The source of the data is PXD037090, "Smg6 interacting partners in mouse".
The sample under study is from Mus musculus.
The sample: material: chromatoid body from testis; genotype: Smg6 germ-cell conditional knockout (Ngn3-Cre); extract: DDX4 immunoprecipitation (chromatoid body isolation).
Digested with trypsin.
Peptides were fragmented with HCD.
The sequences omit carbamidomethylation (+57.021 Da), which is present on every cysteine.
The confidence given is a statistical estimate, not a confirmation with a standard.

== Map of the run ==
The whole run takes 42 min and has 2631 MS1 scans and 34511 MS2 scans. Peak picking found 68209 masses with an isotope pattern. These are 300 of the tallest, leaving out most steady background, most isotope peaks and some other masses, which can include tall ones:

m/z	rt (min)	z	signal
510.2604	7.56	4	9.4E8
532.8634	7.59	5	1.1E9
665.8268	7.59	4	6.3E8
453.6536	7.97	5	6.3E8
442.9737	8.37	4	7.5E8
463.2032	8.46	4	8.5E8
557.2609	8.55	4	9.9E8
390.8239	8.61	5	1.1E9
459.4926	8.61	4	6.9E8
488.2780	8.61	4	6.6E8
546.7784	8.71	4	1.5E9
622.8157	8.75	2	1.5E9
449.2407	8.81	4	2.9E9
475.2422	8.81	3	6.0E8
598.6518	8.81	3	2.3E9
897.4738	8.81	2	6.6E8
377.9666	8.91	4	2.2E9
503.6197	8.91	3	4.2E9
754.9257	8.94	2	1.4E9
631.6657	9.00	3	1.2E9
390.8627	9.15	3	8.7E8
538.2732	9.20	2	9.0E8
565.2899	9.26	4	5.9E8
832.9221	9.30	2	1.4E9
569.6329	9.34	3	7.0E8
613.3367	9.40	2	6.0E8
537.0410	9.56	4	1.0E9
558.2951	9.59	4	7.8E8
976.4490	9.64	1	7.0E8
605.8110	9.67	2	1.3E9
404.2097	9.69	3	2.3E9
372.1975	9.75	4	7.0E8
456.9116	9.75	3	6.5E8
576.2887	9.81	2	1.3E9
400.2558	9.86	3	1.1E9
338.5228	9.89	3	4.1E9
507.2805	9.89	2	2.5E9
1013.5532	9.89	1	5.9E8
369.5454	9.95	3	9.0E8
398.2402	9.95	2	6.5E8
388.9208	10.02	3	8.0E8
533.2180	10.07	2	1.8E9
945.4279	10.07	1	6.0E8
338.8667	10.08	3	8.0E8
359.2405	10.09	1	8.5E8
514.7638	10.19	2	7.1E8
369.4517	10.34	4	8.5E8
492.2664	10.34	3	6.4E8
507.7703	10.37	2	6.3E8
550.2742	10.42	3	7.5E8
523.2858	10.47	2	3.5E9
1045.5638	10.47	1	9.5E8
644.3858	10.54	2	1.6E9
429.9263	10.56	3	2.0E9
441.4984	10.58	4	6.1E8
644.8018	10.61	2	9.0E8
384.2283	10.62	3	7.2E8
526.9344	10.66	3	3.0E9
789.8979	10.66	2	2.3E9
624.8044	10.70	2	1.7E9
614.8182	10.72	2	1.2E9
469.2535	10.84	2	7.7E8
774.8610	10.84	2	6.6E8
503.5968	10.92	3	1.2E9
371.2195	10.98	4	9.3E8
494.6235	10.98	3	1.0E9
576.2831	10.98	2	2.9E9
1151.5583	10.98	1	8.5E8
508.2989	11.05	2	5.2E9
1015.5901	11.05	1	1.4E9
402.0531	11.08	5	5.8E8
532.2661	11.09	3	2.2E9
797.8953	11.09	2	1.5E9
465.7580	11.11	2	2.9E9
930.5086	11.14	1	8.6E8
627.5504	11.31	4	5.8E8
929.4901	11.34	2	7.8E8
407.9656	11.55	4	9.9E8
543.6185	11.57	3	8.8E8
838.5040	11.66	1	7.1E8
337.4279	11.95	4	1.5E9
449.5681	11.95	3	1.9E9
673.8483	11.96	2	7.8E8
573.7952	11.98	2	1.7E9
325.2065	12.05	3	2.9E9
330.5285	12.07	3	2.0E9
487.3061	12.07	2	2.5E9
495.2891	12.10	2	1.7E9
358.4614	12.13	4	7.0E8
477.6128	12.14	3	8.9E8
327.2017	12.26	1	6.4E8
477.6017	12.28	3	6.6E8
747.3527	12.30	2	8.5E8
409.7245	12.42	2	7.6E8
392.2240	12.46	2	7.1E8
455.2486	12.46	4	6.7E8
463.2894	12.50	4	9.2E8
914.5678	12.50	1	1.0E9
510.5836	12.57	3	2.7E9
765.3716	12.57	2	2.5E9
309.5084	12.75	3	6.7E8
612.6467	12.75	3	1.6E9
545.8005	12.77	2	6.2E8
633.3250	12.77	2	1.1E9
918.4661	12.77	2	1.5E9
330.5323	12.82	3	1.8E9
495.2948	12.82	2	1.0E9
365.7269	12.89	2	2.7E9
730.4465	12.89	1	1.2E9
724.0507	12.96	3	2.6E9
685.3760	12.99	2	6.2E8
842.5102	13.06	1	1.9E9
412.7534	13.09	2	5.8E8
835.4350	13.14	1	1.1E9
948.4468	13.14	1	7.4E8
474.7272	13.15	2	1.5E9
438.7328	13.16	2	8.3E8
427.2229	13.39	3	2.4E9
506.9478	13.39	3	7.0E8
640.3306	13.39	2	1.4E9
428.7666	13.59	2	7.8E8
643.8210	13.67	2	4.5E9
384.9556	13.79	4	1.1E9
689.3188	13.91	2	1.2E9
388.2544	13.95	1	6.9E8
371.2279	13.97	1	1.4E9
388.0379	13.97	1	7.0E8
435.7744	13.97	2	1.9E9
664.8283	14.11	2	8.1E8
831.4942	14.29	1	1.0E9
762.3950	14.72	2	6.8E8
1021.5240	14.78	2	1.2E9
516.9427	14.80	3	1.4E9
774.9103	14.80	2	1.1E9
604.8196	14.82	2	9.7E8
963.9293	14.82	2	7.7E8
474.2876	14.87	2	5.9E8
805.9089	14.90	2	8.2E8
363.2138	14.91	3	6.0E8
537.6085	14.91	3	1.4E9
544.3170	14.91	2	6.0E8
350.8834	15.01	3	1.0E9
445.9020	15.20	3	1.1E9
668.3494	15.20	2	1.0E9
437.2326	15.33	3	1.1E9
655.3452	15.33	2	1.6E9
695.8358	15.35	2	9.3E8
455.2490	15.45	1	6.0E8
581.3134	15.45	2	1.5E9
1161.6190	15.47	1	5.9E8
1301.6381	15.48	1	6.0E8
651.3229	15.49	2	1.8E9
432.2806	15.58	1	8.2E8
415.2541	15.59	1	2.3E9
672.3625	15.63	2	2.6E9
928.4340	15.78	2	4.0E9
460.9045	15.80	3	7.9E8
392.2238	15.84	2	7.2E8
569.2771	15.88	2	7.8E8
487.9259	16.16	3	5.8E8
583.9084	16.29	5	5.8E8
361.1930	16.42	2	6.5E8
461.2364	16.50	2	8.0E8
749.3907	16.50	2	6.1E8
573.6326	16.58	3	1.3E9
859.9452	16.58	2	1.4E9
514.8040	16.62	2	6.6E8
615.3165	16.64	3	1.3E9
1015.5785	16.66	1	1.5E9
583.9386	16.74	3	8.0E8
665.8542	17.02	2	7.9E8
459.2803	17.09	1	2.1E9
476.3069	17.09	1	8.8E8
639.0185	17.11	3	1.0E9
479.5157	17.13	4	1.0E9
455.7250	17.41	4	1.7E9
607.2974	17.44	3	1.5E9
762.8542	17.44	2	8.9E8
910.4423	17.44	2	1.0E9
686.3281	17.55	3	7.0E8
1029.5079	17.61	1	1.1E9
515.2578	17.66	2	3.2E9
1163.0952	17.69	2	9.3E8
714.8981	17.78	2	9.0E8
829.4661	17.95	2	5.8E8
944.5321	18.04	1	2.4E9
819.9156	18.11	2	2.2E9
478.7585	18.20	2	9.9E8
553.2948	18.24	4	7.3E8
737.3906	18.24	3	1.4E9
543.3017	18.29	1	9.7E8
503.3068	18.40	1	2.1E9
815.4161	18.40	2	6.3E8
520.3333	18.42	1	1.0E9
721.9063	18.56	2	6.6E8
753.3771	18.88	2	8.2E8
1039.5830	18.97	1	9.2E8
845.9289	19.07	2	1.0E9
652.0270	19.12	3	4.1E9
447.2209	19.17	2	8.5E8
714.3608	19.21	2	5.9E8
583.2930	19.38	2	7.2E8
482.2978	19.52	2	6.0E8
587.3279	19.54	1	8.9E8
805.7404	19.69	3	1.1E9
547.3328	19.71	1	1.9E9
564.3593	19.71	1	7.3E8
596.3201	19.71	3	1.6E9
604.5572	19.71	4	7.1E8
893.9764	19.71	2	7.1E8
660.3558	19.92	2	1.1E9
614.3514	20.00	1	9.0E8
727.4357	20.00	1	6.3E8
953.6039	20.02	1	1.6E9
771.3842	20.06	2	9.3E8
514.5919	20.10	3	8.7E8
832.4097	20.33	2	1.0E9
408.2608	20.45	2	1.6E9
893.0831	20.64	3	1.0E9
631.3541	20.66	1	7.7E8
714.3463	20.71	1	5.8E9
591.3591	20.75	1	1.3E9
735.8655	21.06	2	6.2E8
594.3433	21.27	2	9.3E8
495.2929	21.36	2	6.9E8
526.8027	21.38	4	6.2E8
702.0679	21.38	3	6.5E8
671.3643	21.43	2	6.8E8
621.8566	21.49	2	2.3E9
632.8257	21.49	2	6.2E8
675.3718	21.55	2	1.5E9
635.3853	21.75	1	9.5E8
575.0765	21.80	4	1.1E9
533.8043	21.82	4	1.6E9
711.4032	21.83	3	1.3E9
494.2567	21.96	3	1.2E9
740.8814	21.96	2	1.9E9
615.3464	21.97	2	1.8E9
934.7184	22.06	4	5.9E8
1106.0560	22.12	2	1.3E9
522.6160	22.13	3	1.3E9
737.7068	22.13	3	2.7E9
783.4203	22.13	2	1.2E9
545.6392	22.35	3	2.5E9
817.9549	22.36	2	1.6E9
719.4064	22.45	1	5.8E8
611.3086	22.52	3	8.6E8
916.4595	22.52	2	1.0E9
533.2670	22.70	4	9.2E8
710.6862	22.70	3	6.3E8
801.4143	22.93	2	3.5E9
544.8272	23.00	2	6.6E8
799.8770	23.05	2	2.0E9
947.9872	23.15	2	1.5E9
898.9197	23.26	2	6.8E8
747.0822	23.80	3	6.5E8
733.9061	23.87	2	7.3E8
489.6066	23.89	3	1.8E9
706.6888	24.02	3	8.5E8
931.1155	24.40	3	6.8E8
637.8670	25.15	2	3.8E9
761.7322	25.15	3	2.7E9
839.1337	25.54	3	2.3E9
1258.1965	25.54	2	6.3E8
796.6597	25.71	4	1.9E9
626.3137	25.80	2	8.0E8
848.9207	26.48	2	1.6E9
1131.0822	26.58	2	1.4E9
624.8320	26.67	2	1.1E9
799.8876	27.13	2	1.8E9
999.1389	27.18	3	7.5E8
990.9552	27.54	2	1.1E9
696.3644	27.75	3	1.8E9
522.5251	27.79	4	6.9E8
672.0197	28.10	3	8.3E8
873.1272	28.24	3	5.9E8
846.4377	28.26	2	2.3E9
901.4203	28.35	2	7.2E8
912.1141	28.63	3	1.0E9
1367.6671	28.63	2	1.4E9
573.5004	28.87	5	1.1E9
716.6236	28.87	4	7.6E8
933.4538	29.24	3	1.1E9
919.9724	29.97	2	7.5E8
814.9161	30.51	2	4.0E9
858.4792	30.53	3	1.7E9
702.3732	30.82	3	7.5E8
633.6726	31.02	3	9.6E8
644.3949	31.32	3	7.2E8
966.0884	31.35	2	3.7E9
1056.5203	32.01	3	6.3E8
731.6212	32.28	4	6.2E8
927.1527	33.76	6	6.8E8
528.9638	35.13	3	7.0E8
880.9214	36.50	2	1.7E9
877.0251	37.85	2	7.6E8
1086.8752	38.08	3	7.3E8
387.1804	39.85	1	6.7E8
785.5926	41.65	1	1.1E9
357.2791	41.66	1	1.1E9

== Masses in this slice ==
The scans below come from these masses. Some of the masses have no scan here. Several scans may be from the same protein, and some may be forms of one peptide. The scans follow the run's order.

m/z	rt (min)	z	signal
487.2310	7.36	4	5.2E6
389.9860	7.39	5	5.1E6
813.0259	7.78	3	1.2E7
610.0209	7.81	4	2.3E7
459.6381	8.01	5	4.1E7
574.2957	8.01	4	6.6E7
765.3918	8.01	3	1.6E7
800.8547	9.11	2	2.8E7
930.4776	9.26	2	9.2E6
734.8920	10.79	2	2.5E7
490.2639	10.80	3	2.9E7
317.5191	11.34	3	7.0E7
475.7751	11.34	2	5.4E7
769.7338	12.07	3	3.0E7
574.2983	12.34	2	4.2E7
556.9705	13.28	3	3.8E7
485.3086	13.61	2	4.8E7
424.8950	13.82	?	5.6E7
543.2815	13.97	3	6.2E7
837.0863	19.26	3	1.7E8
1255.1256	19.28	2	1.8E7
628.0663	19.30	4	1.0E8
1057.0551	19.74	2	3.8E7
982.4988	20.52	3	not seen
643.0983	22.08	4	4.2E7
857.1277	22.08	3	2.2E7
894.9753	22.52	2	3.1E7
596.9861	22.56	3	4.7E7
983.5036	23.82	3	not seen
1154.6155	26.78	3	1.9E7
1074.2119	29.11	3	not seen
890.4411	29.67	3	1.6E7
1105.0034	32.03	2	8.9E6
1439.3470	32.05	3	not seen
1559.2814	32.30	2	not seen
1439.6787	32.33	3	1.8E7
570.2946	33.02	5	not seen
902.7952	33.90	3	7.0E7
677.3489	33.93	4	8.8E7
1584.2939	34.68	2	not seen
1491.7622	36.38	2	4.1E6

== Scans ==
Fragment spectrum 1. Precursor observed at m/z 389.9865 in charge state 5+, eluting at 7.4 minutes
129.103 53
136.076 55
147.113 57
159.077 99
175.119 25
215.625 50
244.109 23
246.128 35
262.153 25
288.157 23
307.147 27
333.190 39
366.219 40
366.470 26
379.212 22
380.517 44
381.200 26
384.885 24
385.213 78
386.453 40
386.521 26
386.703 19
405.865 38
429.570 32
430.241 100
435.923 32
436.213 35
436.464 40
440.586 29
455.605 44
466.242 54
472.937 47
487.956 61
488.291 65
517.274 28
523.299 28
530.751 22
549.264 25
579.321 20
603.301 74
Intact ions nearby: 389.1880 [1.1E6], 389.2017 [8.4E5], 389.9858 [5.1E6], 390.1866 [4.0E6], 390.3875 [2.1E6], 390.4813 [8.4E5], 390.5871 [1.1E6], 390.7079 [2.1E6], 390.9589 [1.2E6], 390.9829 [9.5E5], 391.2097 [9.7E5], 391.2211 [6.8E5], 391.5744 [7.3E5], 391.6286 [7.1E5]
Leading candidate: DAPRPDHPPHDGHSPASR
Match confidence: 90%
Protein: pre-mRNA 3' end processing protein WDR33 (Wdr33, Q8K4P0)
Peak labels:
159.077,a2+
175.119,y1+
215.625,y4++
262.153,y2+
333.190,y3+
386.521,y11+++
430.241,y4+
466.242,int PRPD
517.274,y5+
530.751,y10++
603.301,int PRPDH

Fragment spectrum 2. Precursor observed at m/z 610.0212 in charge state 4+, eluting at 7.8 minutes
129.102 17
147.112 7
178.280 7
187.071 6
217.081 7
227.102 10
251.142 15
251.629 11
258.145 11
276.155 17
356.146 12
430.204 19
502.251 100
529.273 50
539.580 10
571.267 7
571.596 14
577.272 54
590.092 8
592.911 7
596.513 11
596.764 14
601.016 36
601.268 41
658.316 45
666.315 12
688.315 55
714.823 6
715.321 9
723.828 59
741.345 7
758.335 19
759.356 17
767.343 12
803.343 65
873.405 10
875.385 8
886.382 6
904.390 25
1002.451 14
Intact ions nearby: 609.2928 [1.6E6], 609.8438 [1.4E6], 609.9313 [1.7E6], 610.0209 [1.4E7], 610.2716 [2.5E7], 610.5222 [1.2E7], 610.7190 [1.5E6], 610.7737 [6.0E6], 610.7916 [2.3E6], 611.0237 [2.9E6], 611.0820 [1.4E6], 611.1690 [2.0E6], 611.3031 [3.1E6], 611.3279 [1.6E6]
Leading candidate: SRDAVETNEKSNDSTDGEPEEK
Match confidence: 99%
Protein: B-TFIID TATA-box binding protein associated factor 1 (Btaf1, E9QAE3)
Peak labels:
129.102,y1-H2O+
147.112,y1+
187.071,int DA
217.081,int TD
227.102,int EP
251.629,y4++
258.145,y2-H2O+
276.155,y2+
356.146,int EPE
430.204,b4+
502.251,y4+
529.273,b5+
658.316,b6+
666.315,b12++
688.315,y6+
714.823,b13-H2O++
715.321,b13-H2O++ 13C
723.828,b13++
758.335,b14-H2O++
767.343,b14++
803.343,y7+
873.405,b8+
875.385,b16++
886.382,y8-H2O+
904.390,y8+
1002.451,b9+

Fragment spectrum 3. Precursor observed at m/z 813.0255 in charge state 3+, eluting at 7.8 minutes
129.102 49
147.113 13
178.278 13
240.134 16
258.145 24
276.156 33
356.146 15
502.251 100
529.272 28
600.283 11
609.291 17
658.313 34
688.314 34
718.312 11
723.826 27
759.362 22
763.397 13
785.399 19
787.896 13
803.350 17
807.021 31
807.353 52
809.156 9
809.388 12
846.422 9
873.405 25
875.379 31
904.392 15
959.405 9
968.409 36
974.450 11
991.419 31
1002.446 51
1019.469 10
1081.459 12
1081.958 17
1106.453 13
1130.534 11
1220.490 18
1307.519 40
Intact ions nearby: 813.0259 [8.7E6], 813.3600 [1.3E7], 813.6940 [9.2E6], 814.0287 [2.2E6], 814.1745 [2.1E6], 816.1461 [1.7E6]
The same neutral mass as scan 2, in a different charge state and at about the same time. Shared peaks include scan 2's b9+, b13++, b16++, y1+, y2+, y4+, y6+ and y8+.
Leading candidate: SRDAVETNEKSNDSTDGEPEEK
Match confidence: 99%
Protein: B-TFIID TATA-box binding protein associated factor 1 (Btaf1, E9QAE3)
Peak labels:
129.102,y1-H2O+
147.113,y1+
258.145,y2-H2O+
276.156,y2+
356.146,int EPE
502.251,y4+
529.272,b5+
600.283,b11-H2O++
609.291,b11++
658.313,b6+
688.314,y6+
718.312,y13++
723.826,b13++
759.362,b7+
807.021,p-H2O+++
807.353,p-NH3+++
873.405,b8+
875.379,b16++
904.392,y8+
959.405,b18-H2O++
968.409,b18++
974.450,a9+
991.419,y9+
1002.446,b9+
1081.459,b20++
1081.958,b20++ 13C
1106.453,y10+
1130.534,b10+
1220.490,y11+
1307.519,y12+

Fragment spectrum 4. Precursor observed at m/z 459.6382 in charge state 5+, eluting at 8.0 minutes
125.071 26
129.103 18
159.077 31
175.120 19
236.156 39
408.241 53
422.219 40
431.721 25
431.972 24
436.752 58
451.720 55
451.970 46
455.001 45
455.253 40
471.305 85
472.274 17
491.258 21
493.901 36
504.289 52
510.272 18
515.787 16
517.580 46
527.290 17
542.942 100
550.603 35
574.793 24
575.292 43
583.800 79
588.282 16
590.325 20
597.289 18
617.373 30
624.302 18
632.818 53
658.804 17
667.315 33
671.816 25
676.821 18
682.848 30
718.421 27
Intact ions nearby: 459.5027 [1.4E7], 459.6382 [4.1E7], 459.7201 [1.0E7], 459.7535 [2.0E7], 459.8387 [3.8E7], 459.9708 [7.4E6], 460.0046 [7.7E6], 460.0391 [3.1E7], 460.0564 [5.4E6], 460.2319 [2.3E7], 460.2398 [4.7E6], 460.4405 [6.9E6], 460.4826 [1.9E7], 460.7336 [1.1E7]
Leading candidate: LRQEQENHGTASAGPTLSNRK
Match confidence: 90%
Protein: Protein phosphatase Slingshot homolog 2 (Ssh2, Q5SW75)
Peak labels:
129.103,y1-H2O+
408.241,y7++
436.752,y8++
472.274,y9++
493.901,b14+++
504.289,y4+
510.272,b4-NH3+
515.787,y10++
527.290,b4+
588.282,b10-H2O++
597.289,b10++
617.373,y5+
667.315,b12-H2O++
718.421,y6+

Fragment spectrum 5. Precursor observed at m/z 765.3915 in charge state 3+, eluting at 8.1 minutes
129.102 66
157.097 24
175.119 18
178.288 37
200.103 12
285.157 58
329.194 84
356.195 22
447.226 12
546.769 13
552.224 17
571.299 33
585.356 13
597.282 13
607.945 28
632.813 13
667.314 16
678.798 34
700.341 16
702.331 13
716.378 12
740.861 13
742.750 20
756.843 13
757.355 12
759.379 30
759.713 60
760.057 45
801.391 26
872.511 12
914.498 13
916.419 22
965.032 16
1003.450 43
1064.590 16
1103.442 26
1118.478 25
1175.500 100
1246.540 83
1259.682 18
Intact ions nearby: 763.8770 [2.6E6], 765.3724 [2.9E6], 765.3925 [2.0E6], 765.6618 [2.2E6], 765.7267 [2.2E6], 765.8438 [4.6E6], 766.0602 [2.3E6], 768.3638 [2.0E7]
Leading candidate: LRQEQENHGTASAGPTLSNRK
Match confidence: 90%
Protein: Protein phosphatase Slingshot homolog 2 (Ssh2, Q5SW75)
Peak labels:
129.102,y1-H2O+
546.769,b9++
632.813,b11++
872.511,y8+
1259.682,y13+
Likely also present: GVQAGNSDTEGGQPGR, charge 2, m/z 765.35; its peaks: b2+ 157.097, b3+ 285.157, y3+ 329.194, b4+ 356.195, y6+ 571.299, y7+ 700.341, y8+ 801.391, y9+ 916.419, y10+ 1003.450

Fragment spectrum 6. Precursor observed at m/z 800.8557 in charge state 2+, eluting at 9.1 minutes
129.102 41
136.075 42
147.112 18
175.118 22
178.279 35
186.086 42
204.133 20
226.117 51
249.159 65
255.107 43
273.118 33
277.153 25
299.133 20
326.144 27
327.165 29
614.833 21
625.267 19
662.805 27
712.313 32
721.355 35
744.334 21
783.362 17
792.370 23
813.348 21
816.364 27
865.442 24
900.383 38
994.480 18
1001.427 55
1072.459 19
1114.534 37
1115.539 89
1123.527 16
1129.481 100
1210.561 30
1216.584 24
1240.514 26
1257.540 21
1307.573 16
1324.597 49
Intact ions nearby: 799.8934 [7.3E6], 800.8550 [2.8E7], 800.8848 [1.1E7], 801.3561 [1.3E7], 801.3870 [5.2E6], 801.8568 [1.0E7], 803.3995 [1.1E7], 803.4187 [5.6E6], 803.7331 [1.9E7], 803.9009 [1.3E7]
Leading candidate: ANSAQGATSTSCNFGK
Match confidence: 99%
Protein: Nuclear pore complex protein Nup50 (Nup50l, Q3V2K7)
Peak labels:
129.102,y1-H2O+
147.112,y1+
186.086,b2+
204.133,y2+
255.107,b3-H2O+
273.118,b3+
326.144,b4-H2O+
625.267,y5+
712.313,y6+
813.348,y7+
900.383,y8+
1001.427,y9+
1072.459,y10+
1129.481,y11+
1240.514,y12-NH3+
1257.540,y12+

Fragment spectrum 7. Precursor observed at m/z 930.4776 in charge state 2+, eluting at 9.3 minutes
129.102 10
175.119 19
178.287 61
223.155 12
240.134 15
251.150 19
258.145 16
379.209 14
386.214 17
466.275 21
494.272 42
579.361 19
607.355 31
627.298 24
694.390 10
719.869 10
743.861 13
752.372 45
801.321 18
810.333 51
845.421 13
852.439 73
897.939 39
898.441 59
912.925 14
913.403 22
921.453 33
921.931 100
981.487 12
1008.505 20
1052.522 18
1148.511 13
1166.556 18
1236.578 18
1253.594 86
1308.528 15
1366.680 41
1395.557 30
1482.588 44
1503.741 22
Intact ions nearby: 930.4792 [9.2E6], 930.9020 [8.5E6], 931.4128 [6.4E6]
Leading candidate: GISVHISNAEPKHNSNR
Match confidence: 99%
Protein: TAR DNA-binding protein 43 (Tardbp, Q921F2)
Peak labels:
175.119,y1+
223.155,int HI-CO
240.134,b3-H2O+
251.150,int HI
258.145,b3+
466.275,a5+
494.272,b5+
579.361,a6+
607.355,b6+
627.298,y5+
694.390,b7+
743.861,y13-NH3++
752.372,y13++
845.421,y15++
852.439,y7+
981.487,y8+
1008.505,b10+
1052.522,y9+
1166.556,y10+
1236.578,y11-NH3+
1253.594,y11+
1366.680,y12+
1503.741,y13+

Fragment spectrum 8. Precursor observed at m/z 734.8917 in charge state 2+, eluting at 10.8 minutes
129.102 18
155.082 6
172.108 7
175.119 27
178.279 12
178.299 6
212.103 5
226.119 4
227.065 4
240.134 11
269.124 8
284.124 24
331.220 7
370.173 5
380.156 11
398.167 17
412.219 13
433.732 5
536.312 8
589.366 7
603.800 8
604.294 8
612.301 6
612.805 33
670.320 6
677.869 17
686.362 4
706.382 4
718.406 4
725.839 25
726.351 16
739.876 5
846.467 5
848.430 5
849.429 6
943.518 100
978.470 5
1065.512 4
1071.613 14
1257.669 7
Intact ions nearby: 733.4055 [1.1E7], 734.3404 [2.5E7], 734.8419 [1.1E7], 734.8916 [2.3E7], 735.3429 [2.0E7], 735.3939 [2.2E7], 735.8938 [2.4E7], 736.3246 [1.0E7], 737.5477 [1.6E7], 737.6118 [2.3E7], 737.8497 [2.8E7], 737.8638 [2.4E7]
Leading candidate: GGPGEKPQEVLTTR
Match confidence: 99%
Protein: Nuclear pore complex protein Nup50 (Nup50l, Q3V2K7)
Peak labels:
155.082,int GP
175.119,y1+
212.103,b3+
226.119,int PQ
269.124,b4+
284.124,int PGE
370.173,a5+
380.156,b5-H2O+
398.167,b5+
412.219,int PGEK
536.312,y9++
589.366,y5+
677.869,y12++
706.382,y13++
718.406,y6+
846.467,y7+
943.518,y8+
1071.613,y9+
1257.669,y11+

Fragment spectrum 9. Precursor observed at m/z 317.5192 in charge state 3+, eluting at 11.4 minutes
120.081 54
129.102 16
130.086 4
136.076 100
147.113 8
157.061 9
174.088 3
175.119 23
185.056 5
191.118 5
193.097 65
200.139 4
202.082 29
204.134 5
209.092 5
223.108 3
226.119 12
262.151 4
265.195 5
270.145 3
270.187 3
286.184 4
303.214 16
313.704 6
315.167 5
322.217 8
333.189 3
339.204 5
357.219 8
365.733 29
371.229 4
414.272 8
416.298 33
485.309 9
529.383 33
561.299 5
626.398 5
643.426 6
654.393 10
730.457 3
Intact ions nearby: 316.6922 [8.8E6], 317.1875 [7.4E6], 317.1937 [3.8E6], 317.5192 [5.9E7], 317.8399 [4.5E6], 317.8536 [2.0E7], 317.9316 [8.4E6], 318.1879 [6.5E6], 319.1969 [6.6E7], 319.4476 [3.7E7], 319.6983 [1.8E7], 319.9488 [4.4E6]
Leading candidate: GYSNLLKR
Match confidence: 99%
Protein: Probable ATP-dependent RNA helicase DDX5 (Ddx5, Q61656)
Peak labels:
136.076,immonium Y
174.088,int SN-CO
175.119,y1+
193.097,a2+
200.139,y3-NH3++
202.082,int SN
265.195,y4++
286.184,y2-NH3+
303.214,y2+
313.704,y5-NH3++
315.167,int SNL
322.217,y5++
357.219,y6-NH3++
365.733,y6++
416.298,y3+
529.383,y4+
626.398,y5-NH3+
643.426,y5+
730.457,y6+

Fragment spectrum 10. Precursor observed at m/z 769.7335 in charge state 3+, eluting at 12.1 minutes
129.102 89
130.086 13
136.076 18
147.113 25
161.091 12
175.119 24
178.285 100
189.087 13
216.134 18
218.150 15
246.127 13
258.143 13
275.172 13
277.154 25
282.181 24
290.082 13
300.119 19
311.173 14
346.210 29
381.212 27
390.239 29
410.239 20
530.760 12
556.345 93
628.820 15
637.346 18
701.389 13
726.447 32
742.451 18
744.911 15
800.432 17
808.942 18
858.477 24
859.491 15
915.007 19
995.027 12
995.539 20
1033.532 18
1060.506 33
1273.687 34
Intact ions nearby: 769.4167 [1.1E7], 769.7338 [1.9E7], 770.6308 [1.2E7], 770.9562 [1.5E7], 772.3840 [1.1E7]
Leading candidate: TSECIVQSKPVERPSVQYAK at M+1
Match confidence: 99%
Protein: Protein phosphatase Slingshot homolog 2 (Ssh2, Q5SW75)
Peak labels:
129.102,y1-H2O+
130.086,y1-NH3+
136.076,immonium Y
147.113,y1+
161.091,a2+
189.087,b2+
218.150,y2+
300.119,b3-H2O+
381.212,y3+
637.346,y11++
701.389,y12++
744.911,y13++
800.432,y14-NH3++
808.942,y14++
858.477,y15++
915.007,y16++
995.027,y17++
1273.687,y11+

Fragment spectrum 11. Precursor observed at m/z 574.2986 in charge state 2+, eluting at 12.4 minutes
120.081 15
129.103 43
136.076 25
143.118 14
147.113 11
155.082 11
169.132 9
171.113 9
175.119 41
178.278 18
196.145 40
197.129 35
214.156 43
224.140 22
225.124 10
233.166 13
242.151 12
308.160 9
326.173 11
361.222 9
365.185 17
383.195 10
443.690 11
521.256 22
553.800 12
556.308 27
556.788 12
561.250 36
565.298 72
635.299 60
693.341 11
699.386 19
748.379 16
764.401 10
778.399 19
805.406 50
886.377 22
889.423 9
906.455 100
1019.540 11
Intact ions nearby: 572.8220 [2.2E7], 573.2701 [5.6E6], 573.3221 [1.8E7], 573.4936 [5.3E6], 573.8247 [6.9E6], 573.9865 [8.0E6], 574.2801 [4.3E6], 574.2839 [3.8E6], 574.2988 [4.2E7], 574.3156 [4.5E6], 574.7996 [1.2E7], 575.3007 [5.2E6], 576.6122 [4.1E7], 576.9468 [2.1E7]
Leading candidate: QLTGLNCSVR
Match confidence: 99%
Protein: Nuclear pore complex protein Nup50 (Nup50l, Q3V2K7)
Peak labels:
143.118,int GL-CO
171.113,int GL
175.119,y1+
214.156,a2+
224.140,b2-H2O+
225.124,b2-NH3+
242.151,b2+
326.173,b3-NH3+
361.222,y3+
383.195,b4-NH3+
521.256,y4+
565.298,p-H2O++
635.299,y5+
748.379,y6+
805.406,y7+
889.423,y8-NH3+
906.455,y8+
1019.540,y9+

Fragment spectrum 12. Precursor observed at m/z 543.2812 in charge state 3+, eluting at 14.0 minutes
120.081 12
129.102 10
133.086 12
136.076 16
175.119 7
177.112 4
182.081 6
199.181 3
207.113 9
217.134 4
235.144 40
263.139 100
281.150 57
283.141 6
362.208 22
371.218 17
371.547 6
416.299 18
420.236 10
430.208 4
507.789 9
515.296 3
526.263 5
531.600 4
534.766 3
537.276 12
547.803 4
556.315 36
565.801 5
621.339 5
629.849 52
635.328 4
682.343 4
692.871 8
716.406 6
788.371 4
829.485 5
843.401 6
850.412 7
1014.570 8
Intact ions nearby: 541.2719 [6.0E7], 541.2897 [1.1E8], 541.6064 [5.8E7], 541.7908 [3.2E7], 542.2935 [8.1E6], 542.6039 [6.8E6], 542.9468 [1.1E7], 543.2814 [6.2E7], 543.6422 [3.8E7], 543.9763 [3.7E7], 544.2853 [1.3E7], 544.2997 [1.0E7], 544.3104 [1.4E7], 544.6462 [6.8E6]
Leading candidate: ENYDRGYSNLLKR
Match confidence: 90%
Protein: Probable ATP-dependent RNA helicase DDX5 (Ddx5, Q61656)
Peak labels:
136.076,immonium Y
175.119,y1+
416.299,y3+
537.276,p-H2O+++
692.871,y11++

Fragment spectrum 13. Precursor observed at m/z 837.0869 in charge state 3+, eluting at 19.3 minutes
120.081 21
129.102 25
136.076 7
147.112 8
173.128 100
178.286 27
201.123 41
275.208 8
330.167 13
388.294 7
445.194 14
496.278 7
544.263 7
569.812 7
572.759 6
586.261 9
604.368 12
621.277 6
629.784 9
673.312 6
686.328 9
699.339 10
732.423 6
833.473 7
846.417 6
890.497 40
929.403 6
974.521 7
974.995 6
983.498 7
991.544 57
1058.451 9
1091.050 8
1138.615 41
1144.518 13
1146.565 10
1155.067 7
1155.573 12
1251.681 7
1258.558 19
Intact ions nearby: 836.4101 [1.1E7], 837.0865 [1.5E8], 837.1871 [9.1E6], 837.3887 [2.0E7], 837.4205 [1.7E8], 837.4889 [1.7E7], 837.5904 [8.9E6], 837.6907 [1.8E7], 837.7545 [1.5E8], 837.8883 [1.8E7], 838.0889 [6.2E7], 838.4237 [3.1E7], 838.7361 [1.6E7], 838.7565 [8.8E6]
Leading candidate: SLEDVEKNNDNLFTGTQSELKK
Match confidence: 99%
Protein: Synaptonemal complex protein 3 (Sycp3, P70281)
Peak labels:
120.081,immonium F
129.102,y1-H2O+
147.112,y1+
173.128,a2+
201.123,b2+
275.208,y2+
330.167,b3+
388.294,y3+
445.194,b4+
496.278,y9++
544.263,b5+
569.812,y10++
572.759,b10++
604.368,y5+
621.277,b11-NH3++
629.784,b11++
673.312,b6+
686.328,b12++
732.423,y6+
833.473,y7+
846.417,y15-NH3++
890.497,y8+
974.521,y9-NH3+
974.995,y17-NH3++
983.498,y17++
991.544,y9+
1138.615,y10+
1144.518,b10+
1146.565,y20-NH3++
1155.067,y20++
1155.573,y20++ 13C
1251.681,y11+
1258.558,b11+

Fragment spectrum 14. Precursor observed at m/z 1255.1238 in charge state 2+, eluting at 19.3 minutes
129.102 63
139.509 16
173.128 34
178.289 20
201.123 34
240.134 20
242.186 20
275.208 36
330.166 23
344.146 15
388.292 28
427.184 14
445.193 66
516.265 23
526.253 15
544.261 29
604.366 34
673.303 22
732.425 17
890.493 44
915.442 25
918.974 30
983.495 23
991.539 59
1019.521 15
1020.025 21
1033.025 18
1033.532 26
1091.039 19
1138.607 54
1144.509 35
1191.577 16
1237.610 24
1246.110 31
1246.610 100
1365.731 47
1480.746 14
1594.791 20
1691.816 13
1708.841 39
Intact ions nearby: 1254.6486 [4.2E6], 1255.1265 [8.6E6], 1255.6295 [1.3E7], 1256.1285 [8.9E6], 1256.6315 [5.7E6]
Same neutral mass as scan 13, in a different charge state and at about the same time. The peaks in common include that scan's y2+, y3+, y5+, y6+, y8+, y9+, y10+ and y17++.
Leading candidate: SLEDVEKNNDNLFTGTQSELKK
Match confidence: 99%
Protein: Synaptonemal complex protein 3 (Sycp3, P70281)
Peak labels:
129.102,y1-H2O+
173.128,a2+
201.123,b2+
242.186,int LK
275.208,y2+
330.166,b3+
344.146,int EDV
388.292,y3+
427.184,b4-H2O+
445.193,b4+
516.265,a5+
526.253,b5-H2O+
544.261,b5+
604.366,y5+
673.303,b6+
732.425,y6+
890.493,y8+
915.442,b8+
918.974,y16++
983.495,y17++
991.539,y9+
1033.025,y18++
1033.532,y18++ 13C
1138.607,y10+
1144.509,b10+
1246.110,p-H2O++
1246.610,p-NH3++
1365.731,y12+
1480.746,y13+
1594.791,y14+
1691.816,y15-NH3+
1708.841,y15+

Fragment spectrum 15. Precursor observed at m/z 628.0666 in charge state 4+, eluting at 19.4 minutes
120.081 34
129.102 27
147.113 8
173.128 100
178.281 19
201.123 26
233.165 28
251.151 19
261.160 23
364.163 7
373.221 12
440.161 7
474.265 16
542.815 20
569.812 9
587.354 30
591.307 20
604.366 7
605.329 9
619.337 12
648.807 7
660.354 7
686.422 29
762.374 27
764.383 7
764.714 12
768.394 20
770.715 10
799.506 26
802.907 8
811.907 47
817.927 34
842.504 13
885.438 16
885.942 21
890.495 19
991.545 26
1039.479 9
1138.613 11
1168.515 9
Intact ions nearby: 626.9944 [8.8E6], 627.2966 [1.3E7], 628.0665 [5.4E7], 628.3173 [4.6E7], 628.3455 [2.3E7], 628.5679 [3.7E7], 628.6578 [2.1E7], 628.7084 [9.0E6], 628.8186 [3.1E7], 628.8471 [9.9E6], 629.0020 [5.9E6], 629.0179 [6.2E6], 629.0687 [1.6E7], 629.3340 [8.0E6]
The same neutral mass as scan 13, in a different charge state and at about the same time. Shared peaks include that scan's b2+, y1+, y5+, y8+, y9+, y10+ and y10++.
Leading candidate: SLEDVEKNNDNLFTGTQSELKK
Match confidence: 90%
Protein: Synaptonemal complex protein 3 (Sycp3, P70281)
Peak labels:
120.081,immonium F
129.102,y1-H2O+
147.113,y1+
173.128,a2+
201.123,b2+
569.812,y10++
604.366,y5+
890.495,y8+
991.545,y9+
1138.613,y10+

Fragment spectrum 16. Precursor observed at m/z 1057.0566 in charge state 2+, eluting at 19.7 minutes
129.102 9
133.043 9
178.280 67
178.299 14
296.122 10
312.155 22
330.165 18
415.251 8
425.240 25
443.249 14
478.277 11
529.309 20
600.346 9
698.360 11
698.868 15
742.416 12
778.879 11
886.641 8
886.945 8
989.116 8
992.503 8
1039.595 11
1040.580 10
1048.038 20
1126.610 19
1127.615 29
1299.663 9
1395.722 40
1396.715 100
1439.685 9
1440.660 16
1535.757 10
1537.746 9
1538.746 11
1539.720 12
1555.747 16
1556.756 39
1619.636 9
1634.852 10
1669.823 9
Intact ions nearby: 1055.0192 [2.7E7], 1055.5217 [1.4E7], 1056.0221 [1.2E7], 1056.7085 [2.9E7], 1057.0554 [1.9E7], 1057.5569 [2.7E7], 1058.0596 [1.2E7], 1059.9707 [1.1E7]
Leading candidate: unidentified
Seems to contain ions of: ELSLLCPGDSPTVAAAPERK, charge 2, m/z 1056.05; its peaks: b3+ 330.165, b4+ 443.249, y4+ 529.309, y5+ 600.346, y7+ 742.416, y10+ 1039.595, y14+ 1395.722, y15+ 1555.747

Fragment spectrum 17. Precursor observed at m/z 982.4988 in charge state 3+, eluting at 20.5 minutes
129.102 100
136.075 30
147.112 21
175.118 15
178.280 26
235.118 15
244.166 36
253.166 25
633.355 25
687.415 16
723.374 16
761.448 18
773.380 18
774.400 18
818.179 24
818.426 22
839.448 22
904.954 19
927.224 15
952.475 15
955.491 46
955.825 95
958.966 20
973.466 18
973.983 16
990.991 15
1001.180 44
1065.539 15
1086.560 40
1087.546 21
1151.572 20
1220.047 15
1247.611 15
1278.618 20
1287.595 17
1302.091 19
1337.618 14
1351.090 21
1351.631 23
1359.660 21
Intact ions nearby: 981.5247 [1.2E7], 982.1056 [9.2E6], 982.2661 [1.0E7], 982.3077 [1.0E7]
Leading candidate: QLFYKRPDFAQQQAMQQLTFDGKR at M+1
Match confidence: 30%
Other possibilities: QLFYKRPDFAQQQAMQQ[Deamidated]LTFDGKR, probability 15%
Deamidation and a 13C precursor both add about 1 Da.
Protein: pre-mRNA 3' end processing protein WDR33 (Wdr33, Q8K4P0), if the peptide is right
Peak labels under the best match:
136.075,immonium Y
175.118,y1+
723.374,y6+
990.991,b16++
1278.618,y21++

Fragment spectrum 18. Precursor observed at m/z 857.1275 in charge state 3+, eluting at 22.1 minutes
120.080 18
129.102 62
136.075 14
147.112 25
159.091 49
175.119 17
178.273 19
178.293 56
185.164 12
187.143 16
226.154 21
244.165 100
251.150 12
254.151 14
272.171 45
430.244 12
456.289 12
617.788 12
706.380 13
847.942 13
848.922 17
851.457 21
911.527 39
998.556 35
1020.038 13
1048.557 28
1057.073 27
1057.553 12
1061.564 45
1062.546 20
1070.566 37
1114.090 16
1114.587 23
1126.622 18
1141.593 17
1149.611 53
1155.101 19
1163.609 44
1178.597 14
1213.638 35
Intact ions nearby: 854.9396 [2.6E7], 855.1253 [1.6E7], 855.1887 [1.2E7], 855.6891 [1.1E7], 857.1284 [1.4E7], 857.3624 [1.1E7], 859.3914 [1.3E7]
Leading candidate: KIVDQIRPDRQTLMWSATWPK
Match confidence: 90%
Protein: Probable ATP-dependent RNA helicase DDX5 (Ddx5, Q61656) (or a close relative)
Peak labels:
129.102,y1-H2O+
147.112,y1+
159.091,immonium W
226.154,y2-H2O+
244.165,y2+
430.244,y3+
851.457,p-NH3+++
1020.038,b17++
1048.557,y17-H2O++
1057.553,y17++
1061.564,b18-H2O++
1070.566,b18++
1155.101,b19-NH3++
1163.609,b19++

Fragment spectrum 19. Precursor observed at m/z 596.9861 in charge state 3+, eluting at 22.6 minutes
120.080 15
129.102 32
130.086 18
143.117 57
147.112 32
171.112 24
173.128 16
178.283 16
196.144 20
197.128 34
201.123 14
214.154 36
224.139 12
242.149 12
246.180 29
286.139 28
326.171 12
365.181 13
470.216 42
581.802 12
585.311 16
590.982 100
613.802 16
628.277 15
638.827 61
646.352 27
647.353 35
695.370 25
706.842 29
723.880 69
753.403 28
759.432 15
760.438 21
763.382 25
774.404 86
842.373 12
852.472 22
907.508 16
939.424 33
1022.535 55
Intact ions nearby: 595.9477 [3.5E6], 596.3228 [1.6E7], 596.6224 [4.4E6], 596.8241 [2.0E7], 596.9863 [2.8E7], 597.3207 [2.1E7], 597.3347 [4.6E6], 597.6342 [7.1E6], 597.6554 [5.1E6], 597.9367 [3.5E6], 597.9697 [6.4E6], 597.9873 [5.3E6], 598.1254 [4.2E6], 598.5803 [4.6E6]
Leading candidate: QLTGLNCSVRDWIVK
Match confidence: 99%
Protein: Nuclear pore complex protein Nup50 (Nup50l, Q3V2K7)
Peak labels:
129.102,y1-H2O+
130.086,y1-NH3+
143.117,int GL-CO
147.112,y1+
171.112,int GL
214.154,a2+
224.139,b2-H2O+
242.149,b2+
246.180,y2+
326.171,b3-NH3+
581.802,y9++
590.982,p-H2O+++
613.802,b11-H2O++
638.827,y10++
695.370,y11++
706.842,b12-H2O++
723.880,y12++
763.382,b13-H2O++
774.404,y13++

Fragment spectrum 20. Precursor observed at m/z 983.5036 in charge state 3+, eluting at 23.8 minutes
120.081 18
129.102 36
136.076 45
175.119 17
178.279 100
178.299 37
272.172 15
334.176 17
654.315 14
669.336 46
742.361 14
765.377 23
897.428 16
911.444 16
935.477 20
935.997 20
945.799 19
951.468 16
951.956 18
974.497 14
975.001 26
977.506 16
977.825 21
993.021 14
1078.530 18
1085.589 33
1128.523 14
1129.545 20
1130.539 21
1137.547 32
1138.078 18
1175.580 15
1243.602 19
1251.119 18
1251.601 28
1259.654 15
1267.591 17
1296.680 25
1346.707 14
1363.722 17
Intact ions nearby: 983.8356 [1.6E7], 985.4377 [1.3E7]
Leading candidate: LGYLDLCKDYLPDRELVSSESPHLK at M+1
Match confidence: 60%
Protein: Protein phosphatase Slingshot homolog 2 (Ssh2, Q5SW75), if the peptide is right
Peak labels:
129.102,y1-H2O+
136.076,immonium Y
334.176,b3+
669.336,b11-NH3++
935.477,y16++
974.497,b16-NH3++
975.001,b16-NH3++ 13C
977.506,p-NH3+++
993.021,y17++
1078.530,b9+
1175.580,b20-NH3++
1251.119,y21++
1267.591,b22-NH3++
1363.722,y12-H2O+

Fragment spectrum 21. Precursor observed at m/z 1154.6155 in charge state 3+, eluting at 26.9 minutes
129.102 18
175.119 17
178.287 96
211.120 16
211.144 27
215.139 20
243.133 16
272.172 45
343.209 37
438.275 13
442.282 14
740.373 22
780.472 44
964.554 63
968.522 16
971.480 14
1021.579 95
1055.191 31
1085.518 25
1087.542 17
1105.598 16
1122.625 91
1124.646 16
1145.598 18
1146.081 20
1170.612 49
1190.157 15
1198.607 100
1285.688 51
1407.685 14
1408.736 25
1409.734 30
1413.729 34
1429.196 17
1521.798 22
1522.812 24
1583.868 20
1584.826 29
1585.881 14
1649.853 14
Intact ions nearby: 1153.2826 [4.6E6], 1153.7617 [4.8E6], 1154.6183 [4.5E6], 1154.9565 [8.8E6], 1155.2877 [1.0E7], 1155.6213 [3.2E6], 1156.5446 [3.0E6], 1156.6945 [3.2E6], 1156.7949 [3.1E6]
Leading candidate: ARPELTSSEGGLPLLQTQGLQYTGPSPGLAVAPR
Match confidence: 99%
Protein: Protein phosphatase Slingshot homolog 2 (Ssh2, Q5SW75)
Peak labels:
175.119,y1+
211.120,b2-NH3+
211.144,int LP
215.139,int LT
243.133,int EL
272.172,y2+
343.209,y3+
442.282,y4+
780.472,y8+
964.554,y10+
971.480,b9+
1021.579,y11+
1085.518,b11+
1105.598,y12-NH3+
1122.625,y12+
1170.612,b22++
1198.607,b12+
1285.688,y13+
1408.736,b14+
1409.734,b28-H2O++
1583.868,y16+

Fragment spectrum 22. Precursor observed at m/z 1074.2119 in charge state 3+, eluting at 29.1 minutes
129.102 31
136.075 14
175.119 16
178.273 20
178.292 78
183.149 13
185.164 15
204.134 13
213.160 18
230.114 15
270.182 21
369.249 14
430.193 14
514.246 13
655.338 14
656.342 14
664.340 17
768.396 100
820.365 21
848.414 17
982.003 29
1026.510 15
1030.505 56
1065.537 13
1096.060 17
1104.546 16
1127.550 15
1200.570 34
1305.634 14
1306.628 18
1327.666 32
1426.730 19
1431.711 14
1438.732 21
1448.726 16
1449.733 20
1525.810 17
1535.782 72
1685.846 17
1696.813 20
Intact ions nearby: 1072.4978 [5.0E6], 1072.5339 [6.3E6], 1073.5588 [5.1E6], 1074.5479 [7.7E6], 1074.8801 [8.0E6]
Leading candidate: SKLAECMPLPSLVVCPPTLTGHWVDEVGK
Match confidence: 90%
Protein: B-TFIID TATA-box binding protein associated factor 1 (Btaf1, E9QAE3)
Peak labels:
129.102,y1-H2O+
185.164,int LV-CO
204.134,y2+
213.160,int LV
655.338,b12-H2O++
656.342,int PSLVVC
664.340,b12++
768.396,y14++
820.365,b7+
848.414,y15++
982.003,b18-H2O++
1026.510,y9+
1030.505,b9+
1096.060,y20++
1127.550,b10+
1327.666,b12+
1426.730,b13+
1438.732,y13+
1525.810,b14+
1535.782,y14+
1685.846,b15+

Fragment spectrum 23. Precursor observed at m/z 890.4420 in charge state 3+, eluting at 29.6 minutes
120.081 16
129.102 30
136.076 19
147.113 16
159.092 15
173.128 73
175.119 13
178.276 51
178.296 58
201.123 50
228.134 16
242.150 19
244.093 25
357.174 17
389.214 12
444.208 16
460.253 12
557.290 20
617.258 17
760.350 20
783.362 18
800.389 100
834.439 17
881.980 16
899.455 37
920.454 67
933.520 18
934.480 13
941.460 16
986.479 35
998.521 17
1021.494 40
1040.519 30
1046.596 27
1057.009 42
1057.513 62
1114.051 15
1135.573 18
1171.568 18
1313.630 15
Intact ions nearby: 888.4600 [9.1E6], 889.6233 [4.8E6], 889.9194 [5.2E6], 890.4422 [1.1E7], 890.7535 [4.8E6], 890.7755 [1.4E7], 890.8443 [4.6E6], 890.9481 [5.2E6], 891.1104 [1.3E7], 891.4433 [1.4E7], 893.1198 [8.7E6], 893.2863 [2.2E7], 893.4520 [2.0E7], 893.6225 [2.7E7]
Leading candidate: TVENLAAMPTVFMEHVVPQDANQK
Match confidence: 99%
Protein: Protein phosphatase Slingshot homolog 2 (Ssh2, Q5SW75)
Peak labels:
120.081,immonium F
129.102,y1-H2O+
147.113,y1+
173.128,a2+
201.123,b2+
228.134,int NL
244.093,int EN
357.174,int ENL
389.214,y3+
444.208,b4+
460.253,y4+
557.290,b5+
783.362,y7-NH3+
800.389,y7+
899.455,y8+
920.454,y16++
998.521,y9+
1021.494,y18++
1057.009,y19++
1057.513,y19++ 13C
1135.573,y10+

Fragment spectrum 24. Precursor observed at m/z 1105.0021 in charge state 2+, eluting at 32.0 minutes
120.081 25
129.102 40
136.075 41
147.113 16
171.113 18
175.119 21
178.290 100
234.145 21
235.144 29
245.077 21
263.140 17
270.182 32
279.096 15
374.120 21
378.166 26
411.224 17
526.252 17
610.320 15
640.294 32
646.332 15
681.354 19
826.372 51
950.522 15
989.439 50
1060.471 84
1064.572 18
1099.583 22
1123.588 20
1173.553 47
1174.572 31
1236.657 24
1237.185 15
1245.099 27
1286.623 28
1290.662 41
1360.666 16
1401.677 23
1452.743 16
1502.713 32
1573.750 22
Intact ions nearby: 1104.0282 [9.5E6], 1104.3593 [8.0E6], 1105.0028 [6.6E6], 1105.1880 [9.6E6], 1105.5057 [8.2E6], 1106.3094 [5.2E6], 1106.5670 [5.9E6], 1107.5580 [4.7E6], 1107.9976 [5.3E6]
Leading candidate: VYDEEATDLLAYWNDTYK
Match confidence: 99%
Protein: Protein phosphatase Slingshot homolog 2 (Ssh2, Q5SW75)
Peak labels:
129.102,y1-H2O+
136.075,immonium Y
147.113,y1+
235.144,a2+
245.077,int DE
263.140,b2+
279.096,int YD
374.120,int DEE
378.166,b3+
411.224,y3+
526.252,y4+
640.294,y5+
826.372,y6+
989.439,y7+
1060.471,y8+
1173.553,y9+
1401.677,y11+
1502.713,y12+
1573.750,y13+

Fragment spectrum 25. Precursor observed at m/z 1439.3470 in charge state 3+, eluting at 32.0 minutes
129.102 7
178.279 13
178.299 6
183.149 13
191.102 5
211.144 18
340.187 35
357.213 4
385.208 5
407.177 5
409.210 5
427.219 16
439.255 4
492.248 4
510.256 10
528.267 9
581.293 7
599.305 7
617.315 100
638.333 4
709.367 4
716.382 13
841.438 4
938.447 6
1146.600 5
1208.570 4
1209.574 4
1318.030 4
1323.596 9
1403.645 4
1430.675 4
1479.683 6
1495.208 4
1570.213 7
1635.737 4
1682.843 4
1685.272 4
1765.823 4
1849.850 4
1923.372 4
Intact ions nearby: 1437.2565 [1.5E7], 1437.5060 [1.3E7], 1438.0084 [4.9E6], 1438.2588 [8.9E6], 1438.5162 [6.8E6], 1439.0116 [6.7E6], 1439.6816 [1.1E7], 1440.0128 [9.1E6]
Leading candidate: LKDLPMSPDLESPSPQASCQ[Deamidated]AAISDFSTDRIDFFSALEK at M+1
Match confidence: 30%
Other possibilities: LKDLPMSPDLESPSPQ[Deamidated]ASCQAAISDFSTDRIDFFSALEK at M+1, probability 30%
Protein: Protein phosphatase Slingshot homolog 2 (Ssh2, Q5SW75), if the peptide is right
Peak labels under the best match:
129.102,y1-H2O+
340.187,b3-NH3+
357.213,b3+
841.438,y7+
938.447,y8-H2O+
1479.683,b28-NH3++
1495.208,y27++
1765.823,y32++
1923.372,y35++

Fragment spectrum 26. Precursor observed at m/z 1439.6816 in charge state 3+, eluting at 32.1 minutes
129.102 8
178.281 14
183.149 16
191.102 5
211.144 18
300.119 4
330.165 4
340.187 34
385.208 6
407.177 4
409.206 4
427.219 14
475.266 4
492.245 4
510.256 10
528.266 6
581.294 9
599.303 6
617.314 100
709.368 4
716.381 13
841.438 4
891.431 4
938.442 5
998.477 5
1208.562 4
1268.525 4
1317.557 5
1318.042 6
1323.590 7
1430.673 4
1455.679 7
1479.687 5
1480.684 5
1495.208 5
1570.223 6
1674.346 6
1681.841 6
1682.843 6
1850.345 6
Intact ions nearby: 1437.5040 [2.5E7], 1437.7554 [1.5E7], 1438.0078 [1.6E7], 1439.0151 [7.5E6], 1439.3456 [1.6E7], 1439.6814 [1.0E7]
Leading candidate: LKDLPMSPDLESPSPQASCQ[Deamidated]AAISDFSTDRIDFFSALEK at M+2
Match confidence: 25%
Other possibilities: LKDLPMSPDLESPSPQ[Deamidated]ASCQAAISDFSTDRIDFFSALEK at M+2, probability 25%
Protein: Protein phosphatase Slingshot homolog 2 (Ssh2, Q5SW75), if the peptide is right
Peak labels under the best match:
129.102,y1-H2O+
340.187,b3-NH3+
841.438,y7+
1479.687,b28-NH3++
1495.208,y27++

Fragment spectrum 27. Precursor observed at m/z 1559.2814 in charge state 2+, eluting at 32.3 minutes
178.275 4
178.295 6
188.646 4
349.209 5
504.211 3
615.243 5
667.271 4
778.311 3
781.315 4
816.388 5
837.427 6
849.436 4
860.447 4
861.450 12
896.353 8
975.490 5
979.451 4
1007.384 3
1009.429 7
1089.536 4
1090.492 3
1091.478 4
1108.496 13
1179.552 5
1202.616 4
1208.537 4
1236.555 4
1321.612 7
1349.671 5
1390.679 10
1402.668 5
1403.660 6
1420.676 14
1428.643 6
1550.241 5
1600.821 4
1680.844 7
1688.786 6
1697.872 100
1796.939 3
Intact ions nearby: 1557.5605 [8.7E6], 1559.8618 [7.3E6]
Leading candidate: AIQPDAGYYNDLVPPIGMLNNPMNAVTTK
Match confidence: 90%
Protein: pre-mRNA 3' end processing protein WDR33 (Wdr33, Q8K4P0)
Peak labels:
349.209,y3+
504.211,int PDAGY
667.271,int PDAGYY
816.388,b8+
849.436,y16++
861.450,y8+
975.490,y9+
979.451,b9+
1089.536,y10+
1202.616,y11+
1321.612,b12+
1390.679,y13+
1402.668,b13-H2O+
1403.660,b13-NH3+
1420.676,b13+
1600.821,y15+
1680.844,y16-NH3+
1697.872,y16+
1796.939,y17+

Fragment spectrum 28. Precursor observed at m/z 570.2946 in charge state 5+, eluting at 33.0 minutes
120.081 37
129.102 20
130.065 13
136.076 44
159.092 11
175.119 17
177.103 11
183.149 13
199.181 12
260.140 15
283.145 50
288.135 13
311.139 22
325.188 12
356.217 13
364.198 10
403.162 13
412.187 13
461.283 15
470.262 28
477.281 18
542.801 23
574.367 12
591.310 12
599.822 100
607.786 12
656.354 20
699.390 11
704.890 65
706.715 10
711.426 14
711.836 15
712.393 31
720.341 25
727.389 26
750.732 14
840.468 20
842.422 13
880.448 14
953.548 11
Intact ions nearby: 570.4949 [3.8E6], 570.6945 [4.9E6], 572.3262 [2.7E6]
Leading candidate: YFTWDPTRFPQPLNMLEHLASKR
Match confidence: 99%
Protein: Neutral alpha-glucosidase AB (Ganab, Q8BHN3)
Peak labels:
120.081,immonium F
136.076,immonium Y
159.092,immonium W
175.119,y1+
260.140,int TW-CO
283.145,a2+
288.135,int TW
311.139,b2+
325.188,int PLN
356.217,y6++
403.162,int TWD
412.187,b3+
461.283,y4+
470.262,y12+++
477.281,y8++
542.801,y9++
574.367,y5+
591.310,y10-NH3++
599.822,y10++
607.786,b9++
704.890,y12++
711.426,y6+
712.393,y18+++
720.341,b11++
727.389,int PTRFPQ
750.732,y19+++
840.468,y7+
953.548,y8+

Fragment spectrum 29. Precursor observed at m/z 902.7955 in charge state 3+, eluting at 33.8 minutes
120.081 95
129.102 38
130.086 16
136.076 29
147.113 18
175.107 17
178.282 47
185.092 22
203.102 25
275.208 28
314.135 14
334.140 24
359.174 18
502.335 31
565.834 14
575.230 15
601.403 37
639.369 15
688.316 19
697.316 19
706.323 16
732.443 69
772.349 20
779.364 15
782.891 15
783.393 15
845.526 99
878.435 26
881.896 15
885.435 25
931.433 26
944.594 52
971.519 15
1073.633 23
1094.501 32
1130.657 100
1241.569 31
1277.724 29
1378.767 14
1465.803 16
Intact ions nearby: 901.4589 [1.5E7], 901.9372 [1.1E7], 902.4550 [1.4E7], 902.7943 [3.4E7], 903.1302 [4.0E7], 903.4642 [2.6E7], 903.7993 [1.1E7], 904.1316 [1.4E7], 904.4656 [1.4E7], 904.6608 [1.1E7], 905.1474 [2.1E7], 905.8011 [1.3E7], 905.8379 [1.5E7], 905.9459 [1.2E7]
Leading candidate: TTEQDLKDYFSTFGEVLMVQVKK
Match confidence: 99%
Protein: TAR DNA-binding protein 43 (Tardbp, Q921F2)
Peak labels:
120.081,immonium F
129.102,y1-H2O+
130.086,y1-NH3+
136.076,immonium Y
147.113,y1+
175.107,a2+
185.092,b2-H2O+
203.102,b2+
275.208,y2+
314.135,b3-H2O+
334.140,int FGE
359.174,int MVQ
502.335,y4+
565.834,y10++
575.230,b5+
601.403,y5+
639.369,y11++
688.316,b6+
706.323,b12-H2O++
732.443,y6+
845.526,y7+
881.896,b15++
931.433,b8+
944.594,y8+
1073.633,y9+
1094.501,b9+
1130.657,y10+
1241.569,b10+
1277.724,y11+
1378.767,y12+
1465.803,y13+

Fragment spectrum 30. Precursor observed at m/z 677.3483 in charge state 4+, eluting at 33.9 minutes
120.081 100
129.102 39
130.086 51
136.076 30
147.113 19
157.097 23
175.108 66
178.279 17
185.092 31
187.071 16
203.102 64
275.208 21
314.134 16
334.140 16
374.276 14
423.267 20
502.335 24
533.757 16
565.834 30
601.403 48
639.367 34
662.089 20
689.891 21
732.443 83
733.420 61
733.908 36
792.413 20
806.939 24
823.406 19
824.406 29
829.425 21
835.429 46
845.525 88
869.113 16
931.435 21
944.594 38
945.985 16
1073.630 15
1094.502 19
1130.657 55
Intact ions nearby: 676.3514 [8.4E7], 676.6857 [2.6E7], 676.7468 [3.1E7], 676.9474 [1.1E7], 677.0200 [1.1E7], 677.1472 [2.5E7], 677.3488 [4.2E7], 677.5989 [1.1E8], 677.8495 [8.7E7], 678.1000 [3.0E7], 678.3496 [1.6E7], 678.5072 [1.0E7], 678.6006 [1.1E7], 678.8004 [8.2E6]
The same neutral mass as scan 29, in a different charge state and at about the same time. Recurring here: that scan's y5+, y6+, y7+, y8+, y9+, y10+, y10++ and y11++.
Leading candidate: TTEQDLKDYFSTFGEVLMVQVKK
Match confidence: 99%
Protein: TAR DNA-binding protein 43 (Tardbp, Q921F2)
Peak labels:
120.081,immonium F
129.102,y1-H2O+
130.086,y1-NH3+
136.076,immonium Y
147.113,y1+
175.108,a2+
185.092,b2-H2O+
187.071,int GE
203.102,b2+
275.208,y2+
314.134,b3-H2O+
334.140,int FGE
374.276,y3+
423.267,y7++
502.335,y4+
565.834,y10++
601.403,y5+
639.367,y11++
689.891,y12++
732.443,y6+
792.413,y20+++
806.939,y14++
835.429,y21+++
845.525,y7+
869.113,y22+++
931.435,b8+
944.594,y8+
945.985,y16++
1073.630,y9+
1094.502,b9+
1130.657,y10+

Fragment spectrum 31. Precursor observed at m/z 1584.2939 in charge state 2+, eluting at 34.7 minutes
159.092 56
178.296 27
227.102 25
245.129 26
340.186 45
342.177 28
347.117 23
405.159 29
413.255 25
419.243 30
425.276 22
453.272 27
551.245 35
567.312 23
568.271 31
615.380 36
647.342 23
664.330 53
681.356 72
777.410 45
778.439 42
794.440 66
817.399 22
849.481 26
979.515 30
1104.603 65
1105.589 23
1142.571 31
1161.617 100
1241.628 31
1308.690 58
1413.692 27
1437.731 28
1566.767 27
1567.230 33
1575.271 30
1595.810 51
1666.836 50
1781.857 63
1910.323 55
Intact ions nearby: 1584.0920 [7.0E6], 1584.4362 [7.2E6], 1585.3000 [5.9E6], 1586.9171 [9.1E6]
Leading candidate: INNPELLGQYMIDAGTEFGPGTAYGNALIK
Match confidence: 99%
Protein: Endophilin-B1 (Sh3glb1, Q9JK48)
Peak labels:
227.102,int PE
245.129,int MI
340.186,int PEL
342.177,b3+
453.272,int PELL
551.245,b5-NH3+
568.271,b5+
615.380,y6+
664.330,b6-NH3+
681.356,b6+
777.410,b7-NH3+
778.439,y7+
794.440,b7+
849.481,y8+
979.515,b9+
1104.603,y11+
1142.571,b10+
1161.617,y12+
1308.690,y13+
1413.692,y27++
1437.731,y14+
1575.271,p-H2O++
1595.810,y16+
1666.836,y17+
1781.857,y18+

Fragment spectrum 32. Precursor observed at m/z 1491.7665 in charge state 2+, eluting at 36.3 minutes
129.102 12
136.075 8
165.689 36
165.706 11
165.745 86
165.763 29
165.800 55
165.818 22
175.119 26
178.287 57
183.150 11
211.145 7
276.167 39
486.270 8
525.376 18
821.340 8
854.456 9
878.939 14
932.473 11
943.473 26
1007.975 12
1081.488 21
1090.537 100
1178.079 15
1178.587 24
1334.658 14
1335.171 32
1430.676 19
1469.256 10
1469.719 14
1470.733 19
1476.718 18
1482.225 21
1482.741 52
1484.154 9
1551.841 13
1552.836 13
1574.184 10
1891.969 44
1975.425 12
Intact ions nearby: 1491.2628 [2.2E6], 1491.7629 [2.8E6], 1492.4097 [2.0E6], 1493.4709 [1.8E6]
Leading candidate: unknown

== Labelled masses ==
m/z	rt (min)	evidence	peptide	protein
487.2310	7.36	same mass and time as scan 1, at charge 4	DAPRPDHPPHDGHSPASR	Wdr33
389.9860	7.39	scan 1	DAPRPDHPPHDGHSPASR	Wdr33
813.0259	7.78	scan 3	SRDAVETNEKSNDSTDGEPEEK	Btaf1
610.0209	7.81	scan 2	SRDAVETNEKSNDSTDGEPEEK	Btaf1
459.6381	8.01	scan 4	LRQEQENHGTASAGPTLSNRK	Ssh2
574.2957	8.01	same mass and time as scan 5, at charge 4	LRQEQENHGTASAGPTLSNRK	Ssh2
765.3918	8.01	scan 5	LRQEQENHGTASAGPTLSNRK	Ssh2
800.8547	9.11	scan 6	ANSAQGATSTSCNFGK	Nup50l
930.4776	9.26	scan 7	GISVHISNAEPKHNSNR	Tardbp
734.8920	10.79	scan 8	GGPGEKPQEVLTTR	Nup50l
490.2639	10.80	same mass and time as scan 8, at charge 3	GGPGEKPQEVLTTR	Nup50l
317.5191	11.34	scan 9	GYSNLLKR	Ddx5
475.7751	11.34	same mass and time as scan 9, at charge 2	GYSNLLKR	Ddx5
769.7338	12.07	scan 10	TSECIVQSKPVERPSVQYAK at M+1	Ssh2
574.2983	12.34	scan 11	QLTGLNCSVR	Nup50l
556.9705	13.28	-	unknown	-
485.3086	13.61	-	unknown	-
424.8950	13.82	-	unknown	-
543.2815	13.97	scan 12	ENYDRGYSNLLKR	Ddx5
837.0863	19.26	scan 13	SLEDVEKNNDNLFTGTQSELKK	Sycp3
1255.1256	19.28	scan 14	SLEDVEKNNDNLFTGTQSELKK	Sycp3
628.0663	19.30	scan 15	SLEDVEKNNDNLFTGTQSELKK	Sycp3
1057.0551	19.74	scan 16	unknown	-
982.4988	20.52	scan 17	QLFYKRPDFAQQQAMQQLTFDGKR at M+1 (only a guess)	Wdr33, if the peptide is right
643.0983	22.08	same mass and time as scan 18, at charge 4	KIVDQIRPDRQTLMWSATWPK	Ddx5 (or a close relative)
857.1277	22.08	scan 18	KIVDQIRPDRQTLMWSATWPK	Ddx5 (or a close relative)
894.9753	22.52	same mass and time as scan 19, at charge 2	QLTGLNCSVRDWIVK	Nup50l
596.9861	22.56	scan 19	QLTGLNCSVRDWIVK	Nup50l
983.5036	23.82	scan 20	LGYLDLCKDYLPDRELVSSESPHLK at M+1 (uncertain)	Ssh2, if the peptide is right
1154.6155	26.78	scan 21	ARPELTSSEGGLPLLQTQGLQYTGPSPGLAVAPR	Ssh2
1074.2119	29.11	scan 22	SKLAECMPLPSLVVCPPTLTGHWVDEVGK	Btaf1
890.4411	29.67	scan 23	TVENLAAMPTVFMEHVVPQDANQK	Ssh2
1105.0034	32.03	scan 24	VYDEEATDLLAYWNDTYK	Ssh2
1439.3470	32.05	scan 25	LKDLPMSPDLESPSPQASCQ[Deamidated]AAISDFSTDRIDFFSALEK at M+1 (only a guess)	Ssh2, if the peptide is right
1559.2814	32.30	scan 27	AIQPDAGYYNDLVPPIGMLNNPMNAVTTK	Wdr33
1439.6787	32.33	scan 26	LKDLPMSPDLESPSPQASCQ[Deamidated]AAISDFSTDRIDFFSALEK at M+2 (only a guess)	Ssh2, if the peptide is right
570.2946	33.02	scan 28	YFTWDPTRFPQPLNMLEHLASKR	Ganab
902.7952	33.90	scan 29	TTEQDLKDYFSTFGEVLMVQVKK	Tardbp
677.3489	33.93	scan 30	TTEQDLKDYFSTFGEVLMVQVKK	Tardbp
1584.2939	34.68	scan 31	INNPELLGQYMIDAGTEFGPGTAYGNALIK	Sh3glb1
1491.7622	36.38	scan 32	unknown	-

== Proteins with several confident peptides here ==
- Scans 1 and 27: 2 peptides of pre-mRNA 3' end processing protein WDR33 (Wdr33, Q8K4P0). These scans cover residues 81-109 and 1191-1208 of its 1330 residues. Scan 17 may belong here too.
- Scans 2, 3 and 22: 2 peptides of B-TFIID TATA-box binding protein associated factor 1 (Btaf1, E9QAE3). These scans cover residues 223-244 and 1318-1346 of its 1848 residues.
- Scans 4, 5, 10, 21, 23 and 24: 5 peptides of Protein phosphatase Slingshot homolog 2 (Ssh2, Q5SW75). These scans cover residues 359-376, 496-519, 877-897, 1329-1348 and 1361-1394 of its 1423 residues. Scans 20, 25 and 26 may belong here too.
- Scans 6, 8, 11 and 19: 4 peptides of Nuclear pore complex protein Nup50 (Nup50l, Q3V2K7). These scans cover residues 73-86, 147-161 and 238-253 of its 440 residues.
- Scans 7, 29 and 30: 2 peptides of TAR DNA-binding protein 43 (Tardbp, Q921F2). These scans cover residues 115-137 and 252-268 of its 414 residues.
- Scans 9, 12 and 18: 3 peptides of Probable ATP-dependent RNA helicase DDX5 (Ddx5, Q61656). These scans cover residues 264-284 and 512-524 of its 614 residues. 1 of the peptides could also come from a close relative.